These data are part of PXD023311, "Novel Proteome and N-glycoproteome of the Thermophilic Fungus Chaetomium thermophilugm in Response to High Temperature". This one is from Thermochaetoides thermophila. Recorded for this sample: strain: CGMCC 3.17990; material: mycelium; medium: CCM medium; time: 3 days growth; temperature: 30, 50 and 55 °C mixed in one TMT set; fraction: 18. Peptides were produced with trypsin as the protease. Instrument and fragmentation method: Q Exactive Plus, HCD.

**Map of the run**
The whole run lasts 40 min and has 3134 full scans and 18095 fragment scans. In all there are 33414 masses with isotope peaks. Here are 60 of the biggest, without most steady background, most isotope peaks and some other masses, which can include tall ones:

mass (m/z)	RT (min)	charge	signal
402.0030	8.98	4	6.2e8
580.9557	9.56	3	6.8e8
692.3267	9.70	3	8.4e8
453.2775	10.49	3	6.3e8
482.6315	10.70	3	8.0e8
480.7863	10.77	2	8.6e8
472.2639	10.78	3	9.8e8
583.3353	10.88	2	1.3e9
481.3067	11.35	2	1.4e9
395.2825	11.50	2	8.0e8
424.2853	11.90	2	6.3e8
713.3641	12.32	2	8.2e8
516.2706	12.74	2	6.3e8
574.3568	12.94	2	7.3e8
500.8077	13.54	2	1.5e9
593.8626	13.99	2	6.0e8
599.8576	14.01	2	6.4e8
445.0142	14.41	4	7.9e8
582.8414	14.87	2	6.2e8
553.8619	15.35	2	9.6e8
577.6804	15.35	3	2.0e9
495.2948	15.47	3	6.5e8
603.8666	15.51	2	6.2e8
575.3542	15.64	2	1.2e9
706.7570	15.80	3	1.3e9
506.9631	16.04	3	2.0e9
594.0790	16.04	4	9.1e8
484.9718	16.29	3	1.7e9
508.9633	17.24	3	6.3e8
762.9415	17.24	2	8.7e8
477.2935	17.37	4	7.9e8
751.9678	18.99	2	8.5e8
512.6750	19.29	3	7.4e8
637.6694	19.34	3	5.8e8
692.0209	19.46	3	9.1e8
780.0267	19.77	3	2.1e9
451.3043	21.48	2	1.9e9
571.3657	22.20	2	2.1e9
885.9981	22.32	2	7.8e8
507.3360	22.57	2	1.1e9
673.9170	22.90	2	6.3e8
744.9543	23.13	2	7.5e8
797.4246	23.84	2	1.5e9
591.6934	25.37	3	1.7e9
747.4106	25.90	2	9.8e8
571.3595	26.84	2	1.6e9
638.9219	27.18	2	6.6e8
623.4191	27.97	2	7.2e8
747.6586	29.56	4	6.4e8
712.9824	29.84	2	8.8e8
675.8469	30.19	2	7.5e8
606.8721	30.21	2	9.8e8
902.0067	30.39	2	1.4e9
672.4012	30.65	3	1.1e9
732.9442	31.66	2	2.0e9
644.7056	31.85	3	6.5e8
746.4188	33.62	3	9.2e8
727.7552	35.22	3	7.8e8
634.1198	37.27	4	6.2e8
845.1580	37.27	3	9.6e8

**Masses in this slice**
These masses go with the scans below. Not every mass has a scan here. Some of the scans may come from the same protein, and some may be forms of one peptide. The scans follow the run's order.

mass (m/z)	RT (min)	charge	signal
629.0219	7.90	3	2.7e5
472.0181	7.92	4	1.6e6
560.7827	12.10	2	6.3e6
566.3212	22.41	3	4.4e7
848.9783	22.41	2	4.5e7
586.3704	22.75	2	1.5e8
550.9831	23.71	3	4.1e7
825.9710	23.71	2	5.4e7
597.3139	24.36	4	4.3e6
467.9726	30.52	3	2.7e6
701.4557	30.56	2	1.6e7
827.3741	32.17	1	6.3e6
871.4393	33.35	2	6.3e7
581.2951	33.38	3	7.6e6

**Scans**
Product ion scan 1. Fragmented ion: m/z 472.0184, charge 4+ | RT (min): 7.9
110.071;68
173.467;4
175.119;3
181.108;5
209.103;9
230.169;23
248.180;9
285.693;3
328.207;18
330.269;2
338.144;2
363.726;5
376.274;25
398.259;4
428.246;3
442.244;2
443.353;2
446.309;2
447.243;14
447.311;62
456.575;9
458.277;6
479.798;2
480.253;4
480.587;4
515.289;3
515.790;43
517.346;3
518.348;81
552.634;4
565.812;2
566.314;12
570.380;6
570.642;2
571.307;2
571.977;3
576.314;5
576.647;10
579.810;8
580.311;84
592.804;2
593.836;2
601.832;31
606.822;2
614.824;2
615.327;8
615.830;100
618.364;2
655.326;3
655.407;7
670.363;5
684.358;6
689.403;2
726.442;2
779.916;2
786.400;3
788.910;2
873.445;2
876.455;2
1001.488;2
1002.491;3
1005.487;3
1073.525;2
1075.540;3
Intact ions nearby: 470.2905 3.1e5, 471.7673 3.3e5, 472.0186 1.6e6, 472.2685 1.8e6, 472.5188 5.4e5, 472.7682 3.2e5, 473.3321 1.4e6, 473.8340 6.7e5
Putative IDs: {"(+229.16)-PAC(+57.02)K(+229.16)DEAHAAK(+229.16)": "99%"}
Marked peaks: 110.07: H immonium; 181.11: int(AH-CO); 209.10: int(AH); 230.17: tag ion; 328.21: y4++; 338.14: int(EAH); 363.73: y5++; 376.27: y1; 398.26: b2; 428.25: y6++; 447.31: y2; 456.58: b8+++; 458.28: b4++; 480.25: b9+++; 480.59: b9+++ isotope; 515.79: b5++; 518.35: y3; 571.31: b6-H2O++; 580.31: b6++; 606.82: b7-H2O++; 615.83: b7++; 655.41: y4; 684.36: b8++; 726.44: y5; 779.92: y10++

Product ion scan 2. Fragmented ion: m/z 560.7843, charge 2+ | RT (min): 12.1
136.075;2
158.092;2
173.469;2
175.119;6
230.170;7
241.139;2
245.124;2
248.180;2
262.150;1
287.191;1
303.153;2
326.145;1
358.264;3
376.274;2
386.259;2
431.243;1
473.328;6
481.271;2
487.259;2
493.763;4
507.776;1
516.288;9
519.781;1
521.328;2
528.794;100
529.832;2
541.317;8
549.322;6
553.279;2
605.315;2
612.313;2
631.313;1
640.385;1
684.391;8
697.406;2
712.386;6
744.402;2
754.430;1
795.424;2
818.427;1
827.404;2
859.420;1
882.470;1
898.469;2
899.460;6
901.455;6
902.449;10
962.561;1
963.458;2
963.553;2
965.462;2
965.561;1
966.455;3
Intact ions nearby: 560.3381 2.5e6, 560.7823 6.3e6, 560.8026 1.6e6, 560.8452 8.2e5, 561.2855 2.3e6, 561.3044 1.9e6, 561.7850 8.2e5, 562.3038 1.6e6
Putative IDs: {"(+229.16)-GVYYM(+15.99)SR": "90%"}
Marked peaks: 136.08: Y immonium; 158.09: y1-NH3; 175.12: y1; 230.17: tag ion; 245.12: y2-NH3; 262.15: y2; 287.19: b1; 358.26: a2; 386.26: b2; 521.33: a3; 549.32: b3; 684.39: a4; 712.39: b4; 795.42: b5-CH4SO; 859.42: b5

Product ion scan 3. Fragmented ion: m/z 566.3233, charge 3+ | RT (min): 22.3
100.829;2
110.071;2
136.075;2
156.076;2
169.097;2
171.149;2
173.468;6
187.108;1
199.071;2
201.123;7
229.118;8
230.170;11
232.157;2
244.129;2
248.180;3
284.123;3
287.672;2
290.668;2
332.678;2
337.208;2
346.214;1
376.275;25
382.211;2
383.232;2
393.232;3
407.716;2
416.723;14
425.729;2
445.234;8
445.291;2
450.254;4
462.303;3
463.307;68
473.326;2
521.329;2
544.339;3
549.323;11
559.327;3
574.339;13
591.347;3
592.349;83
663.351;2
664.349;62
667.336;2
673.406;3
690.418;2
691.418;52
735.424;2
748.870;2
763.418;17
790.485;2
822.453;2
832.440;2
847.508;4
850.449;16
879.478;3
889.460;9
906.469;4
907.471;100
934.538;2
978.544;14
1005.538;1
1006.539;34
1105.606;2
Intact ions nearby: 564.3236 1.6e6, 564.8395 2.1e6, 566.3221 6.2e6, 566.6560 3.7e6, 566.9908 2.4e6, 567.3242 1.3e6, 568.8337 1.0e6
Putative IDs: {"(+229.16)-YGVDVSGVVESK(+229.16)": "99%"}
Marked peaks: 136.08: Y immonium; 169.10: int(VS-H2O); 187.11: int(VS); 201.12: int(VE-CO); 229.12: int(VE); 230.17: tag ion; 232.16: y2++; 244.13: int(VSG); 287.67: y3-H2O++; 337.21: y4-H2O++; 346.21: y4++; 376.28: y1; 393.23: b1; 450.25: b2; 463.31: y2; 521.33: a3; 549.32: b3; 574.34: y3-H2O; 592.35: y3; 664.35: b4; 673.41: y4-H2O; 691.42: y4; 735.42: a5; 763.42: b5; 790.49: y5; 822.45: a6; 832.44: b6-H2O; 847.51: y6; 850.45: b6; 879.48: a7; 889.46: b7-H2O; 907.47: b7; 934.54: y7; 978.54: a8; 1006.54: b8; 1105.61: b9

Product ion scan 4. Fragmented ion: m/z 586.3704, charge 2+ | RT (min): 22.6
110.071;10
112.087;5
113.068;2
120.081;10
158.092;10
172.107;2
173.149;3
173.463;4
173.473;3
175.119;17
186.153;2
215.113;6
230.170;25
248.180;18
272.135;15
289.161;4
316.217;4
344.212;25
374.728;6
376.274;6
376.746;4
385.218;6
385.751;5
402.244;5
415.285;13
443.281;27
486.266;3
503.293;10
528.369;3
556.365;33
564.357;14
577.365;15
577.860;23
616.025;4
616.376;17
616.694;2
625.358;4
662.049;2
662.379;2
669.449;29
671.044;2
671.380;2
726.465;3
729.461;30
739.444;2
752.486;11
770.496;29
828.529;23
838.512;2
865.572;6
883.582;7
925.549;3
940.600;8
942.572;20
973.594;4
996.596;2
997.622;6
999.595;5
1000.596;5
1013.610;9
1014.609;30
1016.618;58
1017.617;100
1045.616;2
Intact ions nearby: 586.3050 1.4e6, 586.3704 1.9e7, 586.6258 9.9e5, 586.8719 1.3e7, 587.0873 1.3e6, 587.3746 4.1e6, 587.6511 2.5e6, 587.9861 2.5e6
Putative IDs: {"(+229.16)-NVIITLGGR": "99%"}
Marked peaks: 112.09: R-NH3 immonium; 158.09: y1-NH3; 175.12: y1; 215.11: y2-NH3; 230.17: tag ion; 272.14: y3-NH3; 289.16: y3; 316.22: a1; 344.21: b1; 385.22: y4-NH3; 402.24: y4; 415.29: a2; 443.28: b2; 486.27: y5-NH3; 503.29: y5; 528.37: a3; 556.37: b3; 577.37: prec-H2O++; 577.86: prec-NH3++; 616.38: y6; 669.45: b4; 729.46: y7; 752.49: b5-H2O; 770.50: b5; 828.53: y8; 865.57: b6-H2O; 883.58: b6; 940.60: b7; 997.62: b8

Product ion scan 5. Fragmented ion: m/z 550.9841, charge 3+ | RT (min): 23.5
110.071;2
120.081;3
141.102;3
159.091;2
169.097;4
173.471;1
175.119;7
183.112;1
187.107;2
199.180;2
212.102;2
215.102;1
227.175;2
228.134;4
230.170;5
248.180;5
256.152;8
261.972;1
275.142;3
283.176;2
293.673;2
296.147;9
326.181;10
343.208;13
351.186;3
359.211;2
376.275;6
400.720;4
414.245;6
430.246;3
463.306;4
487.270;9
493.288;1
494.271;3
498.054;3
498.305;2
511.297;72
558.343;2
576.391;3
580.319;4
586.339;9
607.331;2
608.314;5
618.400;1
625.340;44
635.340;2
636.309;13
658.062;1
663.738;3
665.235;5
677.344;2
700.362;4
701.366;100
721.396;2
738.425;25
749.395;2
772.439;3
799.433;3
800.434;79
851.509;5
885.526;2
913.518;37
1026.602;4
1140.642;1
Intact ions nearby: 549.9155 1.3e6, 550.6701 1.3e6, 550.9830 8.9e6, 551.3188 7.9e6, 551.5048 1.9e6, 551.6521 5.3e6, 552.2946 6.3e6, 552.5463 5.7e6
Putative IDs: {"(+229.16)-EAGVDVLLNPAPAR": "99%"}
Marked peaks: 141.10: int(PA-CO); 169.10: int(PA); 175.12: y1; 187.11: int(VD-CO); 199.18: int(LL-CO); 212.10: int(NP); 215.10: int(VD); 227.18: int(LL); 228.13: int(LN); 230.17: tag ion; 256.15: y5++; 326.18: y3-NH3; 343.21: y3; 359.21: b1; 414.25: y4; 430.25: b2; 487.27: b3; 494.27: y5-NH3; 511.30: y5; 558.34: a4; 586.34: b4; 608.31: y6-NH3; 625.34: y6; 701.37: b5; 721.40: y7-NH3; 738.43: y7; 772.44: a6; 800.43: b6; 851.51: y8; 885.53: a7; 913.52: b7; 1026.60: b8; 1140.64: b9

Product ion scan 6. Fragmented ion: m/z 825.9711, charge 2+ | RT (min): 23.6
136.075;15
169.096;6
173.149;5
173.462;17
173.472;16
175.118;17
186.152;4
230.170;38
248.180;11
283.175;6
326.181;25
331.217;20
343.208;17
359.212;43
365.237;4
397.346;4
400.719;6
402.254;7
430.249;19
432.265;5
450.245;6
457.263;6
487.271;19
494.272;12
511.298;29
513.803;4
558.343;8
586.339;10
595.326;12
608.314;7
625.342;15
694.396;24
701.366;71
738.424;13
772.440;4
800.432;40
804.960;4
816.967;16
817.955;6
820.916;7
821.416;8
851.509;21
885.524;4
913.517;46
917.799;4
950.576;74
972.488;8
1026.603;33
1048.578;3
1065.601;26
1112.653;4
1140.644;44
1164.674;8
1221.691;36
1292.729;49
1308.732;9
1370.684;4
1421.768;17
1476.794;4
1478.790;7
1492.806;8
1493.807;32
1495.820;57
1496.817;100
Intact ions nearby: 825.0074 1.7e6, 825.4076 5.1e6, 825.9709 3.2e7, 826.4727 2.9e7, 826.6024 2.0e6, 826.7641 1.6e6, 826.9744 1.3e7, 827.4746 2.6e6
Same neutral mass as scan 5, in a different charge state and at about the same time. Shared peaks include scan 5's b8, b9, y1, y3, y5, y6, y7 and y8.
Putative IDs: {"(+229.16)-EAGVDVLLNPAPAR": "99%"}
Marked peaks: 169.10: int(PA); 175.12: y1; 230.17: tag ion; 326.18: y3-NH3; 331.22: a1; 343.21: y3; 359.21: b1; 402.25: a2; 430.25: b2; 487.27: b3; 494.27: y5-NH3; 511.30: y5; 558.34: a4; 586.34: b4; 608.31: y6-NH3; 625.34: y6; 701.37: b5; 738.42: y7; 772.44: a6; 800.43: b6; 816.97: prec-H2O++; 851.51: y8; 885.52: a7; 913.52: b7; 950.58: y9; 1026.60: b8; 1048.58: y10-NH3; 1065.60: y10; 1112.65: a9; 1140.64: b9; 1164.67: y11; 1221.69: y12; 1292.73: y13; 1308.73: b11

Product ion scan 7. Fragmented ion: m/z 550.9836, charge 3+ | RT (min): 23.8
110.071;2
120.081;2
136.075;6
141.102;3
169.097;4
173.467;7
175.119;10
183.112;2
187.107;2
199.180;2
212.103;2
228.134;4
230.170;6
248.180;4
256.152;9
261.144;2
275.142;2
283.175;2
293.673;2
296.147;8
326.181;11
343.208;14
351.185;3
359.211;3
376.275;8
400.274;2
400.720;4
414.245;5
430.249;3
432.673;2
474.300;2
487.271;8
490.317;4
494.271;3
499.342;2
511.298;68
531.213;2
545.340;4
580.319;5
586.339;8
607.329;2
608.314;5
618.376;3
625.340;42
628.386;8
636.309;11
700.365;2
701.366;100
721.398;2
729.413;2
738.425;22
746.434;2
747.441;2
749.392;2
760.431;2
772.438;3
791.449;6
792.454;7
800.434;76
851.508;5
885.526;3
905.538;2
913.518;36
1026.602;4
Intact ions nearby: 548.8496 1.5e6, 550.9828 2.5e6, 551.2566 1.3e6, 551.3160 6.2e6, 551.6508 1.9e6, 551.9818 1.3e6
Same neutral mass as scan 6, at another charge and at about the same time. The peaks in common include scan 6's b7, b8, y1, y3, y5, y6, y7 and y8.
Putative IDs: {"(+229.16)-EAGVDVLLNPAPAR": "99%"}
Marked peaks: 141.10: int(PA-CO); 169.10: int(PA); 175.12: y1; 212.10: int(NP); 228.13: int(LN); 230.17: tag ion; 256.15: y5++; 326.18: y3-NH3; 343.21: y3; 359.21: b1; 414.25: y4; 430.25: b2; 487.27: b3; 494.27: y5-NH3; 511.30: y5; 586.34: b4; 608.31: y6-NH3; 625.34: y6; 701.37: b5; 721.40: y7-NH3; 738.43: y7; 772.44: a6; 800.43: b6; 851.51: y8; 885.53: a7; 913.52: b7; 1026.60: b8

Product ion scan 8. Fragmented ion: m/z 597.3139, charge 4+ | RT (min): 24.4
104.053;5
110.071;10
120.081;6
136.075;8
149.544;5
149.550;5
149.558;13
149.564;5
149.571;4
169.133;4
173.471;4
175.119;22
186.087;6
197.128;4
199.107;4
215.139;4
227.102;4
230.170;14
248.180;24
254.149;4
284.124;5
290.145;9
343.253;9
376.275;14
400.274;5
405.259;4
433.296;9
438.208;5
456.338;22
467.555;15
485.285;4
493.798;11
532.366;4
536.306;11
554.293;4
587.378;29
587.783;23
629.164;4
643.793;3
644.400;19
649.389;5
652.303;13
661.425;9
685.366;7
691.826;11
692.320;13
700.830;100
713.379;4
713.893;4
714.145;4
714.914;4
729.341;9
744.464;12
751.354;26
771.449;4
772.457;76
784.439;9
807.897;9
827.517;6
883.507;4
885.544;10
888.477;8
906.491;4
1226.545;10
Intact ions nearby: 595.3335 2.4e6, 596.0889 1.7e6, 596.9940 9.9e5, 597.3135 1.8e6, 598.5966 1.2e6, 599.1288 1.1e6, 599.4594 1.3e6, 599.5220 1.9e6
Putative IDs: {"(+229.16)-ILMGQITPEGIEHYREDR": "99%"}
Marked peaks: 104.05: M immonium; 110.07: H immonium; 136.08: Y immonium; 175.12: y1; 186.09: int(GQ); 197.13: int(IT-H2O); 199.11: int(TP); 215.14: int(IT); 227.10: int(PE); 230.17: tag ion; 284.12: int(PEG); 290.15: y2; 343.25: b1; 438.21: y6++; 456.34: b2; 467.56: y11+++; 587.38: b3; 587.78: y9++; 643.79: y10-NH3++; 644.40: b4; 652.30: y10++; 691.83: y11-H2O++; 692.32: y11-NH3++; 700.83: y11++; 744.46: a5; 751.35: y12++; 772.46: b5; 807.90: y13++; 885.54: b6

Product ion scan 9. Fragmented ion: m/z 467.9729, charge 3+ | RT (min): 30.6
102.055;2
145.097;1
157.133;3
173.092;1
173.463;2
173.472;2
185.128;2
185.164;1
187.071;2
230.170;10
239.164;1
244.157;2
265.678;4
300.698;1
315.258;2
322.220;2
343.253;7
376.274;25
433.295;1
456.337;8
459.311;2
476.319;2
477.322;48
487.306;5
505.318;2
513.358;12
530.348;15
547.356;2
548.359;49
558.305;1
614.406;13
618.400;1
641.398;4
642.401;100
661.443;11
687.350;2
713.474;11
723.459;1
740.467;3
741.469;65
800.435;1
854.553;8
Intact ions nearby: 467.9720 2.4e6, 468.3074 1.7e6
Putative IDs: {"(+229.16)-LLGEVLATK(+229.16)": "99%"}
Marked peaks: 102.06: E immonium; 145.10: int(AT-CO); 157.13: int(LA-CO); 173.09: int(AT); 185.13: int(LA); 187.07: int(GE); 230.17: tag ion; 239.16: y2++; 265.68: y3-H2O++; 315.26: a1; 322.22: y4-H2O++; 343.25: b1; 376.27: y1; 456.34: b2; 459.31: y2-H2O; 477.32: y2; 513.36: b3; 530.35: y3-H2O; 548.36: y3; 614.41: a4; 642.40: b4; 661.44: y4; 713.47: a5; 723.46: b5-H2O; 741.47: b5; 854.55: b6

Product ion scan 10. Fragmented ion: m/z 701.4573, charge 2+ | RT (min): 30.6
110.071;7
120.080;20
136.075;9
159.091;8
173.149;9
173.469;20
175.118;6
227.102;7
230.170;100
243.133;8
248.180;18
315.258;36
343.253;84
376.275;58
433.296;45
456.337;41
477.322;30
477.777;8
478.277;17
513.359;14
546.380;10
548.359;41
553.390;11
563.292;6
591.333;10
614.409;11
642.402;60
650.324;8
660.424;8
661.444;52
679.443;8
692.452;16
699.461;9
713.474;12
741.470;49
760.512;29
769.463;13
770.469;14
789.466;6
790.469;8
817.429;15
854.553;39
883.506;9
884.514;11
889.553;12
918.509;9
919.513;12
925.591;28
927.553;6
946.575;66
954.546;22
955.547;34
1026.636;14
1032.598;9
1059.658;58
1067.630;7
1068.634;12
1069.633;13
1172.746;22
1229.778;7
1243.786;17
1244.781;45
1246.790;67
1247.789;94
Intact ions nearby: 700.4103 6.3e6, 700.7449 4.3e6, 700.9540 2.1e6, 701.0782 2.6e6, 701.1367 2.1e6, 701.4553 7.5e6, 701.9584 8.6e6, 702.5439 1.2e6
The same neutral mass as scan 9, at another charge and at about the same time. Recurring here: scan 9's b3, b4, b5, b6, y1, y2, y3 and y4.
Putative IDs: {"(+229.16)-LLGEVLATK(+229.16)": "99%"}
Marked peaks: 230.17: tag ion; 315.26: a1; 343.25: b1; 376.28: y1; 456.34: b2; 477.32: y2; 513.36: b3; 548.36: y3; 614.41: a4; 642.40: b4; 661.44: y4; 692.45: prec-H2O++; 713.47: a5; 741.47: b5; 760.51: y5; 854.55: b6; 889.55: y6; 925.59: b7; 946.58: y7; 1026.64: b8; 1059.66: y8
Probably co-isolated: (+229.16)-IPLTDNAIIEENLGK(+229.16), 3+, precursor 700.08. Ions: 433.30: y2; 546.38: y3; 553.39: b3; 660.42: y4; 769.46: b5; 789.47: y5; 883.51: b6; 918.51: y6; 954.55: b7; 1067.63: b8

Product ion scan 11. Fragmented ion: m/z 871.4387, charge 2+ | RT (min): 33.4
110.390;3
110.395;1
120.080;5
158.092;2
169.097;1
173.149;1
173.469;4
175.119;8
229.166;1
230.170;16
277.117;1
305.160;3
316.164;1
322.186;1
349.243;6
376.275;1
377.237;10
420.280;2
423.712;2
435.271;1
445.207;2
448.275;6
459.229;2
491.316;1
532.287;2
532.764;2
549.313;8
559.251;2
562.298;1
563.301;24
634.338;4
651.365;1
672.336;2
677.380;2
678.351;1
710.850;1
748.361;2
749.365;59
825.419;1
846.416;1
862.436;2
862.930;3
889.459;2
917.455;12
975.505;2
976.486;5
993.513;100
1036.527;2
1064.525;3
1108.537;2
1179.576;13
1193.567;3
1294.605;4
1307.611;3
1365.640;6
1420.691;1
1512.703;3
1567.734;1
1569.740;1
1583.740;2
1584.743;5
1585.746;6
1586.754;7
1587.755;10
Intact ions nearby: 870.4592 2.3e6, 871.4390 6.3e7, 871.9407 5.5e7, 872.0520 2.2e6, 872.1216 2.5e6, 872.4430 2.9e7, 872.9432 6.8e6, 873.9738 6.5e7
Putative IDs: {"(+229.16)-FADADPAFENLFR": "99%"}
Marked peaks: 120.08: F immonium; 158.09: y1-NH3; 169.10: int(PA); 175.12: y1; 230.17: tag ion; 277.12: int(FE); 305.16: y2-NH3; 316.16: int(PAF); 322.19: y2; 349.24: a1; 377.24: b1; 420.28: a2; 435.27: y3; 445.21: int(PAFE); 448.28: b2; 532.29: y4-NH3; 549.31: y4; 559.25: int(PAFEN); 563.30: b3; 634.34: b4; 672.34: int(PAFENL); 678.35: y5; 749.37: b5; 825.42: y6; 846.42: b6; 862.44: prec-H2O++; 862.93: prec-NH3++; 889.46: a7; 917.46: b7; 975.51: y8-H2O; 976.49: y8-NH3; 993.51: y8; 1036.53: a8; 1064.53: b8; 1108.54: y9; 1179.58: y10; 1193.57: b9; 1294.61: y11; 1307.61: b10; 1365.64: y12; 1420.69: b11

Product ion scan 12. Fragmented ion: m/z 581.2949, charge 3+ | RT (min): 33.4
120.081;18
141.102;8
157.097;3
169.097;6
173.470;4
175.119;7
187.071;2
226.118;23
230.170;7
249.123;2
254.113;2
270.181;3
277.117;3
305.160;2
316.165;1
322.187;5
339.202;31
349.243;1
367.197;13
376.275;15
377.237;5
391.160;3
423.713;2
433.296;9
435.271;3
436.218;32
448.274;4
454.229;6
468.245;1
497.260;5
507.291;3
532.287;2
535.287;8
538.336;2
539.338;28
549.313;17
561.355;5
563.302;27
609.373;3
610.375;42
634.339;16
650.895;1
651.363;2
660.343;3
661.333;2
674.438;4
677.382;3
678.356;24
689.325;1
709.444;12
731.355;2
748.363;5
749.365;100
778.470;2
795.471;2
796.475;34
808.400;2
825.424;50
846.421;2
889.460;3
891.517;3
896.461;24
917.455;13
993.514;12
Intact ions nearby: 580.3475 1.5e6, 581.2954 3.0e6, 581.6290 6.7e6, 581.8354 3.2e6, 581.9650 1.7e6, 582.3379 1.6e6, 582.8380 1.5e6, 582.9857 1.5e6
The same neutral mass as scan 11, at another charge and at about the same time. Recurring here: that scan's b7, y1, y2, y3, y4, y5, y6 and y8.
Putative IDs: {"(+229.16)-FADADPAFENLFR": "99%"}
Marked peaks: 120.08: F immonium; 141.10: int(PA-CO); 169.10: int(PA); 175.12: y1; 187.07: int(AD); 230.17: tag ion; 249.12: int(FE-CO); 277.12: int(FE); 305.16: y2-NH3; 316.17: int(PAF); 322.19: y2; 349.24: a1; 377.24: b1; 391.16: int(FEN); 435.27: y3; 448.27: b2; 497.26: y8++; 532.29: y4-NH3; 549.31: y4; 563.30: b3; 634.34: b4; 660.34: y5-H2O; 661.33: y5-NH3; 678.36: y5; 731.36: b5-H2O; 749.37: b5; 808.40: y6-NH3; 825.42: y6; 846.42: b6; 889.46: a7; 896.46: y7; 917.46: b7; 993.51: y8

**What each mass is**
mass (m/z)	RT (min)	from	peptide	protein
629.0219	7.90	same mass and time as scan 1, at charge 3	(+229.16)-PAC(+57.02)K(+229.16)DEAHAAK(+229.16)	Mitochondrial inner membrane protease ATP23 (G0S437)
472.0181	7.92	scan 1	(+229.16)-PAC(+57.02)K(+229.16)DEAHAAK(+229.16)	Mitochondrial inner membrane protease ATP23 (G0S437)
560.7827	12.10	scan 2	(+229.16)-GVYYM(+15.99)SR	Ribokinase (G0S3T6)
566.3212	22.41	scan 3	(+229.16)-YGVDVSGVVESK(+229.16)	Ribokinase (G0S3T6)
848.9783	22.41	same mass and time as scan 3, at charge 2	(+229.16)-YGVDVSGVVESK(+229.16)	Ribokinase (G0S3T6)
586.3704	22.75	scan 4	(+229.16)-NVIITLGGR	Ribokinase (G0S3T6)
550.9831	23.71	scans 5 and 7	(+229.16)-EAGVDVLLNPAPAR	Ribokinase (G0S3T6)
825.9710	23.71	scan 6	(+229.16)-EAGVDVLLNPAPAR	Ribokinase (G0S3T6)
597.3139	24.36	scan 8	(+229.16)-ILMGQITPEGIEHYREDR	Mitochondrial inner membrane protease ATP23 (G0S437)
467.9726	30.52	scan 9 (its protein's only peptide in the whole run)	(+229.16)-LLGEVLATK(+229.16)	Putative GTPase activating protein (G0SBT4) (rests on one peptide)
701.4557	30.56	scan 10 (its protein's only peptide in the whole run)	(+229.16)-LLGEVLATK(+229.16)	Putative GTPase activating protein (G0SBT4) (rests on one peptide)
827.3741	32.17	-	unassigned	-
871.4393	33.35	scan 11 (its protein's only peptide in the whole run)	(+229.16)-FADADPAFENLFR	Putative recessive suppressor of secretory protein (G0SHY3) (rests on one peptide)
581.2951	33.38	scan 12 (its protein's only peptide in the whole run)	(+229.16)-FADADPAFENLFR	Putative recessive suppressor of secretory protein (G0SHY3) (rests on one peptide)

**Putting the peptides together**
- Scans 1 and 8: 2 peptides of Mitochondrial inner membrane protease ATP23 (CTHT_0022430, G0S437, Chaetomium thermophilum). These scans cover residues 53-70 and 235-245 of its 266 residues.
- Scans 2, 3, 4, 5, 6 and 7: 4 peptides of Ribokinase (CTHT_0030580, G0S3T6, Chaetomium thermophilum). These scans cover residues 97-108, 178-191 and 242-257 of its 330 residues.